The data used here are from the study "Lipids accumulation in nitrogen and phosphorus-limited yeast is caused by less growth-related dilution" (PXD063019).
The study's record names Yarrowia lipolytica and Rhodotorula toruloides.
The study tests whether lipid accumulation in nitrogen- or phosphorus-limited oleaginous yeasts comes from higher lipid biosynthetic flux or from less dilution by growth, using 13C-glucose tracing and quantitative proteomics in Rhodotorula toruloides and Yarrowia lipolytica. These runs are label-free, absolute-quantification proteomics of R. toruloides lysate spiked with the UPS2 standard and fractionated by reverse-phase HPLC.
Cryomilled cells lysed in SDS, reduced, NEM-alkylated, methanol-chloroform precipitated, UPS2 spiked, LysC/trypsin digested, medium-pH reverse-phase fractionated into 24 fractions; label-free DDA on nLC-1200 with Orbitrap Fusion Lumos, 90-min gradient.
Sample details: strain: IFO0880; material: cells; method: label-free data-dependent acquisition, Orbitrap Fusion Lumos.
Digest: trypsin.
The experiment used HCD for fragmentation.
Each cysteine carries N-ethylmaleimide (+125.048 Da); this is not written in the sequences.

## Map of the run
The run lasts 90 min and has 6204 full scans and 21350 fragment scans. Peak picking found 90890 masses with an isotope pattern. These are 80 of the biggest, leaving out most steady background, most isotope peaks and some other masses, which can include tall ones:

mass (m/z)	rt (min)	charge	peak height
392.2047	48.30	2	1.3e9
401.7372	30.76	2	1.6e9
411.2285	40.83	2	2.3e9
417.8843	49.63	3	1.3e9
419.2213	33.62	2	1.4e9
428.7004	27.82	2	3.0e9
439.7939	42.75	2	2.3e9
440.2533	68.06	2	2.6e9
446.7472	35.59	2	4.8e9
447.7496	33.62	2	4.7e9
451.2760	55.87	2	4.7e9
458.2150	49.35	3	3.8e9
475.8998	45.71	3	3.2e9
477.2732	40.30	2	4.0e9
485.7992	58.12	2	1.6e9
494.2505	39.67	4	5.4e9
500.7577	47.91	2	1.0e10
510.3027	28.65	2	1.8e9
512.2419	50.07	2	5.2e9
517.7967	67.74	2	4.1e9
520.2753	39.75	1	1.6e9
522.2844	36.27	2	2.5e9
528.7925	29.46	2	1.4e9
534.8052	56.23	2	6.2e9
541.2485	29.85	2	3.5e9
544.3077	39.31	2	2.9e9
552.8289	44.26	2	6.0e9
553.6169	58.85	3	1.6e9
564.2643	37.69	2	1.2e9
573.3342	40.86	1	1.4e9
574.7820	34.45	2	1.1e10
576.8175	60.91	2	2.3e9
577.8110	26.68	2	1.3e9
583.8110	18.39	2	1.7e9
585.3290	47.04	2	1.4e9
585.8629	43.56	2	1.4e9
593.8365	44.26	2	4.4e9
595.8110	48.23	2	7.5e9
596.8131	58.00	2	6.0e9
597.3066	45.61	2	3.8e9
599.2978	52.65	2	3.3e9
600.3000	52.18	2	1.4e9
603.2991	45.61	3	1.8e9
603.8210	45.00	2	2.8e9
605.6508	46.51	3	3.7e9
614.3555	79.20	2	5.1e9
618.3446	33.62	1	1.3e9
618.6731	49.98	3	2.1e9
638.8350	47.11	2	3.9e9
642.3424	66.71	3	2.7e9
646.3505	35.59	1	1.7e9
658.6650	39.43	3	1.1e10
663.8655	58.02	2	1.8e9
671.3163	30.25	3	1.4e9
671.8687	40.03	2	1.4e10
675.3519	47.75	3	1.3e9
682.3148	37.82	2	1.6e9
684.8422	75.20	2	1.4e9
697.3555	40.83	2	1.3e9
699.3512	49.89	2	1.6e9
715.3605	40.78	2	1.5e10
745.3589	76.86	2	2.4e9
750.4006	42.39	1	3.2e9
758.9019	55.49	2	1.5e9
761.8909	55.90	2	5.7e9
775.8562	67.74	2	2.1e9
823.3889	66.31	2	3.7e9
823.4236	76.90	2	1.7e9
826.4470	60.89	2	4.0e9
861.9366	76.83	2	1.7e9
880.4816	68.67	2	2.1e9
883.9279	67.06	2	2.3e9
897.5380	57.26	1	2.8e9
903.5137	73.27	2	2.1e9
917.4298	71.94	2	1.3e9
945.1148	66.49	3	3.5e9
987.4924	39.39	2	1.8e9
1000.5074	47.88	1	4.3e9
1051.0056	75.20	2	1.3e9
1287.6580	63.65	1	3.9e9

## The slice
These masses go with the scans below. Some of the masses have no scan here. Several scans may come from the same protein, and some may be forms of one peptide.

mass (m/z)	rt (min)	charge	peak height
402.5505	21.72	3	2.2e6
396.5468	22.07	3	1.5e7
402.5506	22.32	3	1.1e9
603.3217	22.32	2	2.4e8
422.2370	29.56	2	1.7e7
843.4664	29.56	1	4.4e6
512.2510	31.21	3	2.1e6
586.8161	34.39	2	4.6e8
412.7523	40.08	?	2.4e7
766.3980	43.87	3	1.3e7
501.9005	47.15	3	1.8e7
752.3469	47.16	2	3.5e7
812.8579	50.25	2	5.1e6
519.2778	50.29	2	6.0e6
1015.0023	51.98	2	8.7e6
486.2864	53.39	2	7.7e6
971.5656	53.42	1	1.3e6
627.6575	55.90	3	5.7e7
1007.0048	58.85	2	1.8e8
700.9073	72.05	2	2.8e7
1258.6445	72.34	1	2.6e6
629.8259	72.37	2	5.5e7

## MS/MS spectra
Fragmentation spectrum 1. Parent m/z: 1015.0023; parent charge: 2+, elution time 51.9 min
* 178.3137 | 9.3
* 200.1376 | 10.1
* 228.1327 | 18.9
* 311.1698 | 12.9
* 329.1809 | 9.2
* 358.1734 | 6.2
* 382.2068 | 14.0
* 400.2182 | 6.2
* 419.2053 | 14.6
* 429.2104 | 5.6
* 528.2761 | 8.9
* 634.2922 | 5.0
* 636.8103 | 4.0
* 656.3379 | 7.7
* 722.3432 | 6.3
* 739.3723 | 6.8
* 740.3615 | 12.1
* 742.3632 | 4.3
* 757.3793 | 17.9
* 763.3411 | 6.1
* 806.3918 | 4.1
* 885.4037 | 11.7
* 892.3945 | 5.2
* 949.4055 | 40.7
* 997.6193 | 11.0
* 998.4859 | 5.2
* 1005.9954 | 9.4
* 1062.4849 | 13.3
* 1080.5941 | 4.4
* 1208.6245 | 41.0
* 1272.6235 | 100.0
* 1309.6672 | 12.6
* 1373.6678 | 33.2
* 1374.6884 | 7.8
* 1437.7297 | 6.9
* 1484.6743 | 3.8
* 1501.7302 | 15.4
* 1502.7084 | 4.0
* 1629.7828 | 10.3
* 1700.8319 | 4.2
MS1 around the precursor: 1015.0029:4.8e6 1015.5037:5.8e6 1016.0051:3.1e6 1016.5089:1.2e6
Call: NLTAQQTPLLGEENTPM(ox)R 0.99
Source protein: Pre-mRNA-splicing factor CEF1 (FGENESH: predicted gene_3.423, A0A0K3CFY4)
Peaks accounted for: 1272.6235 -> y11 | 1208.6245 -> y11-CH4SO | 949.4055 -> y8 | 1373.6678 -> y12 | 228.1327 -> b2 | 757.3793 -> b7 | 1501.7302 -> y13 | 419.2053 -> y3 | 382.2068 -> b4-H2O | 1062.4849 -> y9 | 311.1698 -> b3-H2O | 1309.6672 -> y12-CH4SO | 740.3615 -> b7-NH3 | 885.4037 -> y8-CH4SO | 1629.7828 -> y14 | 200.1376 -> a2 | 1005.9954 -> precursor-H2O²⁺ | 329.1809 -> b3 | 528.2761 -> b5 | 656.3379 -> b6 | 1437.7297 -> y13-CH4SO | 739.3723 -> b7-H2O | 400.2182 -> b4 | 358.1734 -> int QQT | 763.3411 -> y6 | 429.2104 -> int TAQQ | 892.3945 -> y7 | 998.4859 -> y9-CH4SO | 634.2922 -> y5 | 1080.5941 -> b10 | 742.3632 -> y13-H2O²⁺ | 1700.8319 -> y15 | 806.3918 -> y14-H2O²⁺ | 636.8103 -> y11²⁺

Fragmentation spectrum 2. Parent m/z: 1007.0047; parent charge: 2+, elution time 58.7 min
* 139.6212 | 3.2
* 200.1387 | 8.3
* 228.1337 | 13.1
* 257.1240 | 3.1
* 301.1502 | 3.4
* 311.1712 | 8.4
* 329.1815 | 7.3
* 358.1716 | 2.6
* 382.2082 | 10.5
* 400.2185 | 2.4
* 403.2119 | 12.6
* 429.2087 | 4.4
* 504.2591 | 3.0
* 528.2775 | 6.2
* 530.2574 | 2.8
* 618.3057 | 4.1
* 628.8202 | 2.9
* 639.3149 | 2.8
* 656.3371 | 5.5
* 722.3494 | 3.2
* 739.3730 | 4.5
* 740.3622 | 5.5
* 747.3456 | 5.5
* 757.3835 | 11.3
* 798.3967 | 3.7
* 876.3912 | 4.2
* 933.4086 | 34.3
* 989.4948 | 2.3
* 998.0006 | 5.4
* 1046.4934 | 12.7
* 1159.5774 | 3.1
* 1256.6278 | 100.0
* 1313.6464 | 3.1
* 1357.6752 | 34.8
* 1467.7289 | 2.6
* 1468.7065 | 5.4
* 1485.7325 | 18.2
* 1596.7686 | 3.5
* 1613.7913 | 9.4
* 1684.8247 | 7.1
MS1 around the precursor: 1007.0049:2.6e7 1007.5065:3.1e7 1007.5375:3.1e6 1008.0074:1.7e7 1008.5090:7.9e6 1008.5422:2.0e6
Against scan 1, this peptide measures about 16.00 Da lighter. The peaks in common include scan 1's b2, b3, b4, b5, b6 and b7. Moved by the same mass: that scan's y3 to 403.2119, y5 to 618.3057, y6 to 747.3456, y7 to 876.3912, y8 to 933.4086.
Call: NLTAQQTPLLGEENTPMR 0.99
Source protein: Pre-mRNA-splicing factor CEF1 (FGENESH: predicted gene_3.423, A0A0K3CFY4)
Peaks accounted for: 1256.6278 -> y11 | 1357.6752 -> y12 | 933.4086 -> y8 | 1485.7325 -> y13 | 228.1337 -> b2 | 1046.4934 -> y9 | 403.2119 -> y3 | 757.3835 -> b7 | 382.2082 -> b4-H2O | 1613.7913 -> y14 | 311.1712 -> b3-H2O | 200.1387 -> a2 | 329.1815 -> b3 | 1684.8247 -> y15 | 528.2775 -> b5 | 740.3622 -> b7-NH3 | 656.3371 -> b6 | 747.3456 -> y6 | 998.0006 -> precursor-H2O²⁺ | 1468.7065 -> y13-NH3 | 739.3730 -> b7-H2O | 429.2087 -> int TAQQ | 876.3912 -> y7 | 618.3057 -> y5 | 798.3967 -> y14-H2O²⁺ | 1596.7686 -> y14-NH3 | 301.1502 -> int TAQ | 257.1240 -> int QQ | 1159.5774 -> y10 | 504.2591 -> y4 | 628.8202 -> y11²⁺ | 639.3149 -> b6-NH3 | 1467.7289 -> y13-H2O | 358.1716 -> int QQT | 400.2185 -> b4

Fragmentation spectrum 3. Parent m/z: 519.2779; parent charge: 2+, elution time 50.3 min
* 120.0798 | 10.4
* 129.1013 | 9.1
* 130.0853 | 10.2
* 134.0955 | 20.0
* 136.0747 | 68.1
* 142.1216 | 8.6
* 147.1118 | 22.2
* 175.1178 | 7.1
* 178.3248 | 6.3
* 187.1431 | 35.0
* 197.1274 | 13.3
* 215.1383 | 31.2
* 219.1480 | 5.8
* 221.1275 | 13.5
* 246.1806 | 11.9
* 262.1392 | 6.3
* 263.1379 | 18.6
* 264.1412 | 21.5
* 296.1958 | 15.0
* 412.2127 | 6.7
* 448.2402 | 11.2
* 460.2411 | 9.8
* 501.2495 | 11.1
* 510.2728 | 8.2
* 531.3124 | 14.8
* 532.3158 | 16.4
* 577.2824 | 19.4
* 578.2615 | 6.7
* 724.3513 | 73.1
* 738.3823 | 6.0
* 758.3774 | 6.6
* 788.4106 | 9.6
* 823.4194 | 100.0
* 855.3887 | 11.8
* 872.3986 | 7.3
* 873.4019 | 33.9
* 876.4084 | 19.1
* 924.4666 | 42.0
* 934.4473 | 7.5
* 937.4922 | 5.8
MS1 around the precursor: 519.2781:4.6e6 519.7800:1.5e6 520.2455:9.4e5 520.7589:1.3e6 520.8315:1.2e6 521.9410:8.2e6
Call: LTVFESVDK 0.99
Source protein: phosphatidylserine decarboxylase (RHTO0S_17e02256g, A0A061BEK6)
Peaks accounted for: 823.4194 -> y7 | 724.3513 -> y6 | 924.4666 -> y8 | 187.1431 -> a2 | 215.1383 -> b2 | 147.1118 -> y1 | 577.2824 -> y5 | 296.1958 -> b3-H2O | 197.1274 -> b2-H2O | 448.2402 -> y4 | 120.0798 -> F immonium | 130.0853 -> y1-NH3 | 129.1013 -> y1-H2O | 510.2728 -> precursor-H2O²⁺ | 412.2127 -> y7²⁺ | 262.1392 -> y2

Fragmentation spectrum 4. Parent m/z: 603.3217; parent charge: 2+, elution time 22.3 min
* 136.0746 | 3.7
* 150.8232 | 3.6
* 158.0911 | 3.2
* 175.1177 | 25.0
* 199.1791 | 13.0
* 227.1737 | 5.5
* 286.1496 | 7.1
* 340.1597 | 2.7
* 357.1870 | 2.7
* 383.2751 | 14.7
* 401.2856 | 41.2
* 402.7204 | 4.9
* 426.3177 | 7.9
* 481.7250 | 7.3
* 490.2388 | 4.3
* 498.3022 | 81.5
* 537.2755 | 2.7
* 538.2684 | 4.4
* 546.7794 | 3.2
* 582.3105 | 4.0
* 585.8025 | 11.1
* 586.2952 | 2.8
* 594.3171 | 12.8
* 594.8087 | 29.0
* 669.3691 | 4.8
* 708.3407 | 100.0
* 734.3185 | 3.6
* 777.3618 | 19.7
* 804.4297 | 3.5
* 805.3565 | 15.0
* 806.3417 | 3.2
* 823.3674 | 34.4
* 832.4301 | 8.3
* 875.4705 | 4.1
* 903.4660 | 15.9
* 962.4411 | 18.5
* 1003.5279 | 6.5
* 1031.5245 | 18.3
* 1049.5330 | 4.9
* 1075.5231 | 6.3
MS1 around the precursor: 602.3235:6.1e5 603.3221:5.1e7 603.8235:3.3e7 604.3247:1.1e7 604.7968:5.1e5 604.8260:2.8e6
Call: LLRN(deam)GNYAQR 0.99
Source protein: Histone H2A (FGENESH: predicted gene_3.273, A0A0K3CFH9)
Peaks accounted for: 708.3407 -> y6 | 498.3022 -> b4 | 823.3674 -> y7 | 594.8087 -> precursor-NH3²⁺ | 175.1177 -> y1 | 962.4411 -> y8-NH3 | 1031.5245 -> b9 | 903.4660 -> b8 | 383.2751 -> b3 | 199.1791 -> a2 | 594.3171 -> precursor-H2O²⁺ | 832.4301 -> b7 | 481.7250 -> y8-NH3²⁺ | 286.1496 -> y2-NH3 | 1003.5279 -> a9 | 1075.5231 -> y9-NH3 | 227.1737 -> b2 | 669.3691 -> b6 | 538.2684 -> y9-NH3²⁺ | 490.2388 -> y8²⁺ | 875.4705 -> a8 | 136.0746 -> Y immonium | 804.4297 -> a7 | 806.3417 -> y7-NH3 | 158.0911 -> y1-NH3 | 546.7794 -> y9²⁺ | 537.2755 -> y4 | 357.1870 -> y3-NH3

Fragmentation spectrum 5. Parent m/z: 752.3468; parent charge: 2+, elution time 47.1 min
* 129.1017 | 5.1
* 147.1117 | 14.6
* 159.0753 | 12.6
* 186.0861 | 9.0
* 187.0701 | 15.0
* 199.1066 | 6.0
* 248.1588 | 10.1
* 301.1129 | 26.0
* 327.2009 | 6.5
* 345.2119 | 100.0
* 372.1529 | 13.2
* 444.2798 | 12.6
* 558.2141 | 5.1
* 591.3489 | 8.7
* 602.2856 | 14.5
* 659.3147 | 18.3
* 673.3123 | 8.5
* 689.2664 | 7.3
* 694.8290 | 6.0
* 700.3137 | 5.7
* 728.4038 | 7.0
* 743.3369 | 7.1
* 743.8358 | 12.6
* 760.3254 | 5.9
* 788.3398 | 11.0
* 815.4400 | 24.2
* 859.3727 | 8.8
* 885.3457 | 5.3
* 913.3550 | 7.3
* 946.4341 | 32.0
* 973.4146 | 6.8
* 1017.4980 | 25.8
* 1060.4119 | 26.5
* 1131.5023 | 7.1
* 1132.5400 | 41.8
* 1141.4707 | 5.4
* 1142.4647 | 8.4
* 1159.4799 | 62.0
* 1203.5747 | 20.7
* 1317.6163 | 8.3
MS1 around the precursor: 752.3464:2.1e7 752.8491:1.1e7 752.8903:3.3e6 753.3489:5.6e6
Call: DANADAMSHFVPTK 0.99
Source protein: Pre-mRNA-splicing factor CEF1 (FGENESH: predicted gene_3.423, A0A0K3CFY4)
Peaks accounted for: 345.2119 -> y3 | 1159.4799 -> b11 | 1132.5400 -> y10 | 1060.4119 -> b10 | 301.1129 -> b3 | 815.4400 -> y7 | 1203.5747 -> y11 | 659.3147 -> y12²⁺ | 187.0701 -> b2 | 147.1117 -> y1 | 602.2856 -> y11²⁺ | 372.1529 -> b4 | 159.0753 -> a2 | 444.2798 -> y4 | 743.8358 -> precursor-NH3²⁺ | 248.1588 -> y2 | 186.0861 -> int AN | 591.3489 -> y5 | 1142.4647 -> b11-NH3 | 1317.6163 -> y12 | 913.3550 -> b9 | 743.3369 -> precursor-H2O²⁺ | 728.4038 -> y6 | 327.2009 -> y3-H2O | 694.8290 -> y13²⁺ | 199.1066 -> int PT | 1141.4707 -> b11-H2O | 885.3457 -> a9 | 558.2141 -> b6 | 129.1017 -> y1-H2O

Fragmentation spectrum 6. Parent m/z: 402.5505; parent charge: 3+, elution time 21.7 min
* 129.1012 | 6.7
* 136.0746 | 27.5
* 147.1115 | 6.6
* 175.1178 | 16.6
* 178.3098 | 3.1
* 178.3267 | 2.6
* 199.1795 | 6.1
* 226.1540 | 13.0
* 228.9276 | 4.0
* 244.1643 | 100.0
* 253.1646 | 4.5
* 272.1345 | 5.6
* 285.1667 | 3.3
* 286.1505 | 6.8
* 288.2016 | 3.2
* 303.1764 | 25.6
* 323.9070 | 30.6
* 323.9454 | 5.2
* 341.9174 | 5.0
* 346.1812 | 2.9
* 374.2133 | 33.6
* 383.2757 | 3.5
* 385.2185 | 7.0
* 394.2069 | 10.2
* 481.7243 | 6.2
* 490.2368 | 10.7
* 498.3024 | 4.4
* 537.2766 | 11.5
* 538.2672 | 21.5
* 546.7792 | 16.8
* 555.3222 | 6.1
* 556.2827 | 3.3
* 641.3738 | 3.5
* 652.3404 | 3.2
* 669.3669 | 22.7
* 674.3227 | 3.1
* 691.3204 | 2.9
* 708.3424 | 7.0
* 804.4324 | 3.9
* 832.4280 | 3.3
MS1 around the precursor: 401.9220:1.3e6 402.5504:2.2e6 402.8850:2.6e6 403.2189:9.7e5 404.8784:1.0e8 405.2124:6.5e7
Same neutral mass as scan 4, in a different charge state. Shared peaks include that scan's b4, b6, b7, y1, y4, y6, y8²⁺ and y9²⁺.
Call: LLRN(deam)GNYAQR 0.99
Source protein: Histone H2A (FGENESH: predicted gene_3.273, A0A0K3CFH9)
Peaks accounted for: 374.2133 -> y3 | 136.0746 -> Y immonium | 303.1764 -> y2 | 669.3669 -> b6 | 538.2672 -> y9-NH3²⁺ | 546.7792 -> y9²⁺ | 175.1178 -> y1 | 537.2766 -> y4 | 490.2368 -> y8²⁺ | 385.2185 -> int LRN(deam) | 708.3424 -> y6 | 286.1505 -> y2-NH3 | 481.7243 -> y8-NH3²⁺ | 199.1795 -> a2 | 555.3222 -> b5 | 272.1345 -> int RN(deam) | 498.3024 -> b4 | 804.4324 -> a7 | 383.2757 -> b3 | 641.3738 -> a6 | 285.1667 -> y2-H2O | 832.4280 -> b7 | 652.3404 -> b6-NH3 | 691.3204 -> y6-NH3

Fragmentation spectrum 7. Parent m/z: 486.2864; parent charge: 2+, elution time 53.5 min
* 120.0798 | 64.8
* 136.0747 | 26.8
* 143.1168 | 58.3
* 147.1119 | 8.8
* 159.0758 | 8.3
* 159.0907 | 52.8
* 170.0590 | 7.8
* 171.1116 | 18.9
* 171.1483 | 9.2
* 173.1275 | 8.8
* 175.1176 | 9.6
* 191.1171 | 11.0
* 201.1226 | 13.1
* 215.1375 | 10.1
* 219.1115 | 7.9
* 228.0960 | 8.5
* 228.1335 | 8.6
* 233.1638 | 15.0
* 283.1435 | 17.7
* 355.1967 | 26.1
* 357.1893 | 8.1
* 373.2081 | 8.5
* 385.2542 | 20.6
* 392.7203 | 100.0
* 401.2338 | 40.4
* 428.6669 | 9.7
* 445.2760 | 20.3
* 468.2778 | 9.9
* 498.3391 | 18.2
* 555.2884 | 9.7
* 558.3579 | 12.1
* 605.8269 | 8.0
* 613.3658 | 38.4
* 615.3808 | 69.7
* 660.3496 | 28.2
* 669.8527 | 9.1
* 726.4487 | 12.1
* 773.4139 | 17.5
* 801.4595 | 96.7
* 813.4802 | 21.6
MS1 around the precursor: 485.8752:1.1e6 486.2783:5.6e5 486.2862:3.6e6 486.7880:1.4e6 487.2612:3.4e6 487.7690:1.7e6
Call: AVWGIVQAK 0.98
Source protein: Protein kinase-like domain-containing protein (AAT19DRAFT_15982, A0A2T0A5D2)
Peaks accounted for: 392.7203 -> y7-NH3²⁺ | 801.4595 -> y7 | 615.3808 -> y6 | 143.1168 -> a2 | 159.0907 -> W immonium | 401.2338 -> y7²⁺ | 445.2760 -> y4 | 171.1116 -> b2 | 201.1226 -> y2-NH3 | 558.3579 -> y5 | 147.1119 -> y1 | 228.1335 -> int VQ | 357.1893 -> b3

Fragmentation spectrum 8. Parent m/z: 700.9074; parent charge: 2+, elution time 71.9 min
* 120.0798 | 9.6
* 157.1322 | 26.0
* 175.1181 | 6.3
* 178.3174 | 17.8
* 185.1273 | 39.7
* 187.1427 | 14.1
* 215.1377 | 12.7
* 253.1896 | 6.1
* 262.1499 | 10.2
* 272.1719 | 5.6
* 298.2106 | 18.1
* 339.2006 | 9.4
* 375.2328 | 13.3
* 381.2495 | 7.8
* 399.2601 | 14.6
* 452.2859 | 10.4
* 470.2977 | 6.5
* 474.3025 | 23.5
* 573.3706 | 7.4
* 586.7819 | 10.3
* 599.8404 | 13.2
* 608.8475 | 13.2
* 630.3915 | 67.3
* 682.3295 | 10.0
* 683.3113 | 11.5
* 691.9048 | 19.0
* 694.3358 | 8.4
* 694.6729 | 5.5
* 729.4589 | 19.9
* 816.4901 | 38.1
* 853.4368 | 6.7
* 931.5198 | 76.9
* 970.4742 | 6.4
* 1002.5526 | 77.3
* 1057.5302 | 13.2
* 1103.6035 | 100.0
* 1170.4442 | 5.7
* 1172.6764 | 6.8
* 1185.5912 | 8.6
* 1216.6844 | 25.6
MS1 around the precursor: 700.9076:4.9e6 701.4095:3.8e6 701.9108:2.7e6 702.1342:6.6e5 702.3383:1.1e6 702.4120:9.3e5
Call: ALLTADSVGVVLSR 0.99
Source protein: Pterin-binding domain-containing protein (FGENESH: predicted gene_5.550, A0A0K3CBL3)
Peaks accounted for: 1103.6035 -> y11 | 1002.5526 -> y10 | 931.5198 -> y9 | 630.3915 -> y6 | 185.1273 -> b2 | 816.4901 -> y8 | 157.1322 -> a2 | 1216.6844 -> y12 | 474.3025 -> y4 | 729.4589 -> y7 | 691.9048 -> precursor-H2O²⁺ | 298.2106 -> b3 | 399.2601 -> b4 | 187.1427 -> int LT-CO | 375.2328 -> y3 | 599.8404 -> y12-H2O²⁺ | 608.8475 -> y12²⁺ | 215.1377 -> int LT | 452.2859 -> b5-H2O | 262.1499 -> y2 | 381.2495 -> b4-H2O | 573.3706 -> y5 | 470.2977 -> b5 | 175.1181 -> y1

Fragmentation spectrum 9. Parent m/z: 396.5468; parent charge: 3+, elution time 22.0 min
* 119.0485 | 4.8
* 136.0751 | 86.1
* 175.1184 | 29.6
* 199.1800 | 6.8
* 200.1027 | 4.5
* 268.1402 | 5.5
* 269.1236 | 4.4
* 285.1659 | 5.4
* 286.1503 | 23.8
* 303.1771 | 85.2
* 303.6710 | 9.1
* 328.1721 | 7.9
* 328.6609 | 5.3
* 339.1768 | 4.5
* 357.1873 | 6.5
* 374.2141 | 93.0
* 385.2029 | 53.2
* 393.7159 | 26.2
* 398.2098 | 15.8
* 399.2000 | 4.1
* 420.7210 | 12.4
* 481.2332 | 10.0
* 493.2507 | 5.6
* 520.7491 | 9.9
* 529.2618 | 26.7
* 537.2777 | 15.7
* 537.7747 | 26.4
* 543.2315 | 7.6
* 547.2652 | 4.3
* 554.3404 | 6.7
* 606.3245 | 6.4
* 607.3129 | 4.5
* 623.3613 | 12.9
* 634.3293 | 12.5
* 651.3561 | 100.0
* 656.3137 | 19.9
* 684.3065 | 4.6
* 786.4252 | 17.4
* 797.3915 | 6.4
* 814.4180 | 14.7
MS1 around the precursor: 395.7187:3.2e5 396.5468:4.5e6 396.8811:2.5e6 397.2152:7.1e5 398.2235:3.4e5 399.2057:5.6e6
Against scan 4, the neutral mass is about 18.01 Da lighter. Recurring here: that scan's y1 and y4. Moved by the same mass, divided by the ion's charge: scan 4's b6 to 651.3561, b7 to 814.4180, y8²⁺ to 481.2332, y9²⁺ to 537.7747.
Call: LLRNGN(-nh3)YAQR 0.70; else LLRN(-nh3)GNYAQR 0.05
The site of the modification is ambiguous.
Source protein: Histone H2A (FGENESH: predicted gene_3.273, A0A0K3CFH9), if the peptide is right
Fragments explained for the leading candidate: 651.3561 -> b6 | 374.2141 -> y3 | 136.0751 -> Y immonium | 303.1771 -> y2 | 175.1184 -> y1 | 529.2618 -> y9-NH3²⁺ | 537.7747 -> y9²⁺ | 286.1503 -> y2-NH3 | 786.4252 -> a7 | 537.2777 -> y4 | 814.4180 -> b7 | 623.3613 -> a6 | 634.3293 -> b6-NH3 | 481.2332 -> y8²⁺ | 328.1721 -> int RNG | 199.1800 -> a2 | 554.3404 -> b5 | 357.1873 -> y3-NH3 | 797.3915 -> b7-NH3 | 285.1659 -> y2-H2O | 200.1027 -> int AQ | 269.1236 -> y7³⁺ | 399.2000 -> b7-NH3²⁺

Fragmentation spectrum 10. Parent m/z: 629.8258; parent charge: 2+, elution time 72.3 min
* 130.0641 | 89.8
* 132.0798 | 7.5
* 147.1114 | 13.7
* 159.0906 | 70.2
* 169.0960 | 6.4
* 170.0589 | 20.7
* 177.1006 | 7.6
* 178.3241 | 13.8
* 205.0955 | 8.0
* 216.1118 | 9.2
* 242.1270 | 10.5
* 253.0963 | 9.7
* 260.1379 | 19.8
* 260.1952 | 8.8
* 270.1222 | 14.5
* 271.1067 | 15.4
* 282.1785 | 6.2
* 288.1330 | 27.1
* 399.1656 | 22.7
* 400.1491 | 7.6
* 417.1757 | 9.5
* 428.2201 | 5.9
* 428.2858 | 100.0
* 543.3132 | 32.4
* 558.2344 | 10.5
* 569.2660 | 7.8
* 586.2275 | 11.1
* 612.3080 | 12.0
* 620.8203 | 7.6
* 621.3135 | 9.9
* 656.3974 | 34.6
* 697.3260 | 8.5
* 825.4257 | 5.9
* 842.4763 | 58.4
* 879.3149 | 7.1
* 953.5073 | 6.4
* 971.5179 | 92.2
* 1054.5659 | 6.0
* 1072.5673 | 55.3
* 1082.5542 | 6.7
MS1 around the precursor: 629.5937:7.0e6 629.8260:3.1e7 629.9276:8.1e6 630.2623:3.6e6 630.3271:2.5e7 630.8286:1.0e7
Call: WTEWLDPAIK 0.99
Source protein: Pre-mRNA-splicing factor CEF1 (FGENESH: predicted gene_3.423, A0A0K3CFY4)
Peaks accounted for: 428.2858 -> y4 | 971.5179 -> y8 | 159.0906 -> W immonium | 842.4763 -> y7 | 1072.5673 -> y9 | 656.3974 -> y6 | 543.3132 -> y5 | 288.1330 -> b2 | 399.1656 -> b3-H2O | 260.1379 -> a2 | 270.1222 -> b2-H2O | 147.1114 -> y1 | 621.3135 -> precursor-NH3²⁺ | 417.1757 -> b3 | 260.1952 -> y2 | 620.8203 -> precursor-H2O²⁺ | 169.0960 -> int PA | 953.5073 -> y8-H2O | 282.1785 -> int PAI

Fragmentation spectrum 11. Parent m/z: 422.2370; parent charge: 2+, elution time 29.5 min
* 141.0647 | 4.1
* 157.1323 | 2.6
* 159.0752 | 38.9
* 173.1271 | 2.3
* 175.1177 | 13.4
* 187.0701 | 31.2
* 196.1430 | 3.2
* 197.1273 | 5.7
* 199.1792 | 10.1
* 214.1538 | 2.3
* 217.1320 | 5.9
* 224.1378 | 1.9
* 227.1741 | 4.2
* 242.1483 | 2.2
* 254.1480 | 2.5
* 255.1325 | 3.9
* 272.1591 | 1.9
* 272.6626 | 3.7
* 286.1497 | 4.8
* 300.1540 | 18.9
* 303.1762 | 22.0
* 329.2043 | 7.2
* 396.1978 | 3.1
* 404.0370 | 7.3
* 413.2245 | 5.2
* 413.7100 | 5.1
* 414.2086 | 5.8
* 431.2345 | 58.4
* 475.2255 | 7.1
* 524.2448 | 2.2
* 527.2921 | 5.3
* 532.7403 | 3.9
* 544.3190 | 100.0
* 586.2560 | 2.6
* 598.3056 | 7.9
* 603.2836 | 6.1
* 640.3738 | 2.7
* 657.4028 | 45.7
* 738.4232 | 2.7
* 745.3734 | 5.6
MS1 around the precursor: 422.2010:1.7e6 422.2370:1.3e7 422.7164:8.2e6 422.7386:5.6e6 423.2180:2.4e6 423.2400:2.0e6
Call: DALLQQR 0.85
Source protein: Pre-mRNA-splicing factor CEF1 (FGENESH: predicted gene_3.423, A0A0K3CFY4)
Peaks accounted for: 544.3190 -> y4 | 431.2345 -> y3 | 657.4028 -> y5 | 159.0752 -> a2 | 187.0701 -> b2 | 303.1762 -> y2 | 300.1540 -> b3 | 175.1177 -> y1 | 199.1792 -> int LL-CO | 329.2043 -> y5²⁺ | 414.2086 -> y3-NH3 | 527.2921 -> y4-NH3 | 413.2245 -> y3-H2O | 286.1497 -> y2-NH3 | 227.1741 -> int LL | 272.6626 -> y4²⁺ | 640.3738 -> y5-NH3 | 214.1538 -> int LQ-CO | 242.1483 -> int LQ | 272.1591 -> a3

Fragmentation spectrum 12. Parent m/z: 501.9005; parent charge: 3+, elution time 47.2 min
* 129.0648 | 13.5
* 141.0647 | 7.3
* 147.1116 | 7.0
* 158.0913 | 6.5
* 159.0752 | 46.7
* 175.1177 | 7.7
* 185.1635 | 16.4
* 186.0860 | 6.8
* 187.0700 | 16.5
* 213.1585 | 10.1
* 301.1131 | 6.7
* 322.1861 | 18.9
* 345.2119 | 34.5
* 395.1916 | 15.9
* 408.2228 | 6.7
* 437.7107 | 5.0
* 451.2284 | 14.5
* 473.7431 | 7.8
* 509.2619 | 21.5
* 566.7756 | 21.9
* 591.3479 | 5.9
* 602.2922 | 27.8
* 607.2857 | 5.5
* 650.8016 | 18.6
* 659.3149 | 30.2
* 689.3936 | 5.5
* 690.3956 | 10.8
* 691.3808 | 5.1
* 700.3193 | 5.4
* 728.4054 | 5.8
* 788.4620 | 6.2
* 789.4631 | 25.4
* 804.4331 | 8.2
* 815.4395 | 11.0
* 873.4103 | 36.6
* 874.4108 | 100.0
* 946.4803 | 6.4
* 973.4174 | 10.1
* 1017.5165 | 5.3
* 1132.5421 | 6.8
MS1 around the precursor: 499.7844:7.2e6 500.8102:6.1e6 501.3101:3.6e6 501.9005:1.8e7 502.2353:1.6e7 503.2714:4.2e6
Same neutral mass as scan 5, in a different charge state and at about the same time. The peaks in common include that scan's y1, y3, y5, y6, y7, y10, y11²⁺ and y12²⁺.
Call: DANADAMSHFVPTK 0.99
Source protein: Pre-mRNA-splicing factor CEF1 (FGENESH: predicted gene_3.423, A0A0K3CFY4)
Peaks accounted for: 159.0752 -> a2 | 345.2119 -> y3 | 659.3149 -> y12²⁺ | 602.2922 -> y11²⁺ | 566.7756 -> y10²⁺ | 509.2619 -> y9²⁺ | 650.8016 -> y12-NH3²⁺ | 187.0700 -> b2 | 815.4395 -> y7 | 473.7431 -> y8²⁺ | 147.1116 -> y1 | 1132.5421 -> y10 | 186.0860 -> int AN | 301.1131 -> b3 | 408.2228 -> y7²⁺ | 158.0913 -> int AN-CO | 946.4803 -> y8 | 591.3479 -> y5 | 728.4054 -> y6 | 1017.5165 -> y9

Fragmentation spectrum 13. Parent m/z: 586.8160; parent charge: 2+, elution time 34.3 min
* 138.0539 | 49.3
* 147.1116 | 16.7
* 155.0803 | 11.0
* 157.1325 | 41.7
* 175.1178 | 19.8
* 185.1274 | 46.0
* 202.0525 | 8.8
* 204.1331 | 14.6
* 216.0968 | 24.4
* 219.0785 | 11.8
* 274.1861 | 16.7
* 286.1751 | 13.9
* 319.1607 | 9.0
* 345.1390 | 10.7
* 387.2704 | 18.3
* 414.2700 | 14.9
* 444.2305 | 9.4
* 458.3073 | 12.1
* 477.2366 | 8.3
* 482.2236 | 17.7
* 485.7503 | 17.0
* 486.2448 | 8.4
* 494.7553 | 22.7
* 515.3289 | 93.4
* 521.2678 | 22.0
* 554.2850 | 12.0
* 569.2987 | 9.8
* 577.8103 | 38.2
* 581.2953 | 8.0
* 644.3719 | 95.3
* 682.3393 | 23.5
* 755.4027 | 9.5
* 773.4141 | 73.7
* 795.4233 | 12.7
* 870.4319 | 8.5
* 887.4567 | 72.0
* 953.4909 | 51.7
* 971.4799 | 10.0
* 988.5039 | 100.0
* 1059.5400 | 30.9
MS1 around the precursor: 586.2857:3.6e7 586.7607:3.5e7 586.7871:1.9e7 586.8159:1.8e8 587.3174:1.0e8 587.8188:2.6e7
Call: LATNEEGAIVR 0.99
Source protein: Pre-mRNA-splicing factor CEF1 (FGENESH: predicted gene_3.423, A0A0K3CFY4)
Peaks accounted for: 988.5039 -> y9 | 644.3719 -> y6 | 515.3289 -> y5 | 773.4141 -> y7 | 887.4567 -> y8 | 185.1274 -> b2 | 157.1325 -> a2 | 577.8103 -> precursor-H2O²⁺ | 1059.5400 -> y10 | 216.0968 -> int TN | 494.7553 -> y9²⁺ | 521.2678 -> y10-H2O²⁺ | 175.1178 -> y1 | 387.2704 -> y3 | 485.7503 -> y9-H2O²⁺ | 274.1861 -> y2 | 286.1751 -> b3 | 458.3073 -> y4 | 345.1390 -> int TNE | 971.4799 -> y9-NH3 | 755.4027 -> y7-H2O | 444.2305 -> y8²⁺ | 870.4319 -> y8-NH3 | 486.2448 -> y9-NH3²⁺

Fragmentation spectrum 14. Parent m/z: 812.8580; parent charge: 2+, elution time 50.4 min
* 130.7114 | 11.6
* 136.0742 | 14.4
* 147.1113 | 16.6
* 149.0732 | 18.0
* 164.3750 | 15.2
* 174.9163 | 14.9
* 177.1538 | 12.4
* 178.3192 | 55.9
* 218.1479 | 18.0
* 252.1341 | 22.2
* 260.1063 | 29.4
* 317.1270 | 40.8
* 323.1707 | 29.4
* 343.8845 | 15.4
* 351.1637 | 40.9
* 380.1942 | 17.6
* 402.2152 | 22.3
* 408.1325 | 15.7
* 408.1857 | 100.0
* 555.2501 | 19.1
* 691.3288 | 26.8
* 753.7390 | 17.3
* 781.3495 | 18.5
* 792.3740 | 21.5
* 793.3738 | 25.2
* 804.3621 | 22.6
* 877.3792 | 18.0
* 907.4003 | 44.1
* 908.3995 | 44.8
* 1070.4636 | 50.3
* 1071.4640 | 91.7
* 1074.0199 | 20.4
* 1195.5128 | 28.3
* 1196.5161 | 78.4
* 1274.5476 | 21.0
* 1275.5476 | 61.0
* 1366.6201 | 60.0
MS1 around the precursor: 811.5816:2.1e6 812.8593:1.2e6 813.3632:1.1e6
Call: (pyro)-QPAAGFYDTSEEQAK 0.99
Source protein: Pre-mRNA-splicing factor CEF1 (FGENESH: predicted gene_3.423, A0A0K3CFY4)
Peaks accounted for: 408.1857 -> b5 | 1070.4636 -> y9 | 908.3995 -> y8 M+1 | 907.4003 -> y8 | 351.1637 -> b4 | 323.1707 -> a4 | 691.3288 -> y6 | 804.3621 -> precursor-NH3²⁺ | 252.1341 -> a3 | 792.3740 -> y7 | 1274.5476 -> y11 | 555.2501 -> b6 | 218.1479 -> y2 | 380.1942 -> a5 | 147.1113 -> y1 | 136.0742 -> Y immonium

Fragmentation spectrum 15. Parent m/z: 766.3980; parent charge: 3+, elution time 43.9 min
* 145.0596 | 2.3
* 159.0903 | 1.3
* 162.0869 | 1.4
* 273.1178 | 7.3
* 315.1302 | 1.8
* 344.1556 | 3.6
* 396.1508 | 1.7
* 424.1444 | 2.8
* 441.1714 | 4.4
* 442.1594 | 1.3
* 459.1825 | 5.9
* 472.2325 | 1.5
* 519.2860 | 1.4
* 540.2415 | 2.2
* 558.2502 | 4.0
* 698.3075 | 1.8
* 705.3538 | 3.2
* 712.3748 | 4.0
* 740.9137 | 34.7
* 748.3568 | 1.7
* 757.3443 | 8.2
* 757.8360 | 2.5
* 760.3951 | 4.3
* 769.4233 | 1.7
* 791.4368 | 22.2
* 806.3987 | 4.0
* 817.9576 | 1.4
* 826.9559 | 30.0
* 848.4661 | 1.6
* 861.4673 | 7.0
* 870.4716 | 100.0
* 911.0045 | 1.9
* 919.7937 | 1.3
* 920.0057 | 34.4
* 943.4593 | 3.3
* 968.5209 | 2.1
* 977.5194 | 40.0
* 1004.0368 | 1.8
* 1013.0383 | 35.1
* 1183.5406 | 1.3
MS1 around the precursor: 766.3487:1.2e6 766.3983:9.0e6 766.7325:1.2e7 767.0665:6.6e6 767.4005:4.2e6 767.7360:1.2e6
Call: SGQADVSATPASSVGATPLRTPAR 0.90
Source protein: Pre-mRNA-splicing factor CEF1 (FGENESH: predicted gene_3.423, A0A0K3CFY4)
Peaks accounted for: 870.4716 -> y18²⁺ | 977.5194 -> y20²⁺ | 1013.0383 -> y21²⁺ | 740.9137 -> y15²⁺ | 920.0057 -> y19²⁺ | 826.9559 -> y17²⁺ | 791.4368 -> y16²⁺ | 273.1178 -> b3 | 861.4673 -> y18-H2O²⁺ | 459.1825 -> b5 | 441.1714 -> b5-H2O | 760.3951 -> precursor-H2O³⁺ | 558.2502 -> b6 | 344.1556 -> b4 | 145.0596 -> b2 | 540.2415 -> b6-H2O | 968.5209 -> y20-H2O²⁺ | 911.0045 -> y19-H2O²⁺ | 315.1302 -> int QAD | 1004.0368 -> y21-H2O²⁺ | 698.3075 -> b8-H2O | 817.9576 -> y17-H2O²⁺ | 442.1594 -> b5-NH3

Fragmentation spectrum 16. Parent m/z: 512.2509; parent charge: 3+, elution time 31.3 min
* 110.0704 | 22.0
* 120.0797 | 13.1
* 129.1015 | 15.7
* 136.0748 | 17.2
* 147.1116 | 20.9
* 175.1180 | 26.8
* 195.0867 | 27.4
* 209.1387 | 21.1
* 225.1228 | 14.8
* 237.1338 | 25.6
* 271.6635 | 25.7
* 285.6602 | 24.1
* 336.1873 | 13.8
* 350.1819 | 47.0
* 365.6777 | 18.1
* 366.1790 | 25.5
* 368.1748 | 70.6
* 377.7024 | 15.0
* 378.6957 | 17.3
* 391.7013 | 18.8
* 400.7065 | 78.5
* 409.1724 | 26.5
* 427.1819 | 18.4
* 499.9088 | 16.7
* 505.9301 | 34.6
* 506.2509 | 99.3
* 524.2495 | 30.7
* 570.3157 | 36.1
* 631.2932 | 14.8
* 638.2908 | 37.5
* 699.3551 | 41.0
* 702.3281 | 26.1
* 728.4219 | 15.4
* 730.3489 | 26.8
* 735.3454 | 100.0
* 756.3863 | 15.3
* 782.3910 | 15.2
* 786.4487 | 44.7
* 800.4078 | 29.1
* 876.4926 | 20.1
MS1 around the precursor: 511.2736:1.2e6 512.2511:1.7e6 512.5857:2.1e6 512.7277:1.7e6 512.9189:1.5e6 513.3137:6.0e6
Call: YRLHETPNFSDR 0.99
Source protein: Shikimate dehydrogenase substrate binding N-terminal domain-containing protein (AAT19DRAFT_13710, A0A2T0ACD5)
Peaks accounted for: 735.3454 -> y6 | 506.2509 -> b8²⁺ | 400.7065 -> b6²⁺ | 368.1748 -> y6²⁺ | 350.1819 -> b5²⁺ | 699.3551 -> b5 | 638.2908 -> y5 | 570.3157 -> b4 | 524.2495 -> y4 | 800.4078 -> b6 | 175.1180 -> y1 | 285.6602 -> b4²⁺ | 110.0704 -> H immonium | 391.7013 -> b6-H2O²⁺ | 136.0748 -> Y immonium | 782.3910 -> b6-H2O | 120.0797 -> F immonium

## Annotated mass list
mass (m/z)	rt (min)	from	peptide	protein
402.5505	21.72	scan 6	LLRN(deam)GNYAQR	Histone H2A (A0A0K3CFH9)
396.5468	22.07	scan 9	LLRNGN(-nh3)YAQR (uncertain)	Histone H2A (A0A0K3CFH9), if the peptide is right
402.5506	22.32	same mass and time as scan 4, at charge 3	LLRN(deam)GNYAQR	Histone H2A (A0A0K3CFH9)
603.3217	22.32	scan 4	LLRN(deam)GNYAQR	Histone H2A (A0A0K3CFH9)
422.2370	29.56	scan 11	DALLQQR	Pre-mRNA-splicing factor CEF1 (A0A0K3CFY4)
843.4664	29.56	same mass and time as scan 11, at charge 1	DALLQQR	Pre-mRNA-splicing factor CEF1 (A0A0K3CFY4)
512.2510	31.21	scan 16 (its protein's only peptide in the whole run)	YRLHETPNFSDR	Shikimate dehydrogenase substrate binding N-terminal domain-containing protein (A0A2T0ACD5) (rests on one peptide)
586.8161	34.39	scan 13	LATNEEGAIVR	Pre-mRNA-splicing factor CEF1 (A0A0K3CFY4)
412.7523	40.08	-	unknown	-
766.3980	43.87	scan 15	SGQADVSATPASSVGATPLRTPAR	Pre-mRNA-splicing factor CEF1 (A0A0K3CFY4)
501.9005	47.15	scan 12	DANADAMSHFVPTK	Pre-mRNA-splicing factor CEF1 (A0A0K3CFY4)
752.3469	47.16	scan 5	DANADAMSHFVPTK	Pre-mRNA-splicing factor CEF1 (A0A0K3CFY4)
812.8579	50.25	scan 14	(pyro)-QPAAGFYDTSEEQAK	Pre-mRNA-splicing factor CEF1 (A0A0K3CFY4)
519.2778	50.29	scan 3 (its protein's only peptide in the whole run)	LTVFESVDK	phosphatidylserine decarboxylase (A0A061BEK6) (rests on one peptide)
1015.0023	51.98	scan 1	NLTAQQTPLLGEENTPM(ox)R	Pre-mRNA-splicing factor CEF1 (A0A0K3CFY4)
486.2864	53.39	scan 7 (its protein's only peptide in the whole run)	AVWGIVQAK	Protein kinase-like domain-containing protein (A0A2T0A5D2) (rests on one peptide)
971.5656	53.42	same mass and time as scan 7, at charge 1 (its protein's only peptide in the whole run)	AVWGIVQAK	Protein kinase-like domain-containing protein (A0A2T0A5D2) (rests on one peptide)
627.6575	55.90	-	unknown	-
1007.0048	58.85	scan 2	NLTAQQTPLLGEENTPMR	Pre-mRNA-splicing factor CEF1 (A0A0K3CFY4)
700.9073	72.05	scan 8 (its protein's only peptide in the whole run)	ALLTADSVGVVLSR	Pterin-binding domain-containing protein (A0A0K3CBL3) (rests on one peptide)
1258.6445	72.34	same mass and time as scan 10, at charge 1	WTEWLDPAIK	Pre-mRNA-splicing factor CEF1 (A0A0K3CFY4)
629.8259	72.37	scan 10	WTEWLDPAIK	Pre-mRNA-splicing factor CEF1 (A0A0K3CFY4)

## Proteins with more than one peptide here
- Scans 1, 2, 5, 10, 11, 12, 13, 14 and 15: 7 peptides of Pre-mRNA-splicing factor CEF1 (FGENESH: predicted gene_3.423, A0A0K3CFY4). These scans cover residues 49-58, 227-241, 280-300, 386-403, 433-456 and 771-781 of its 838 residues.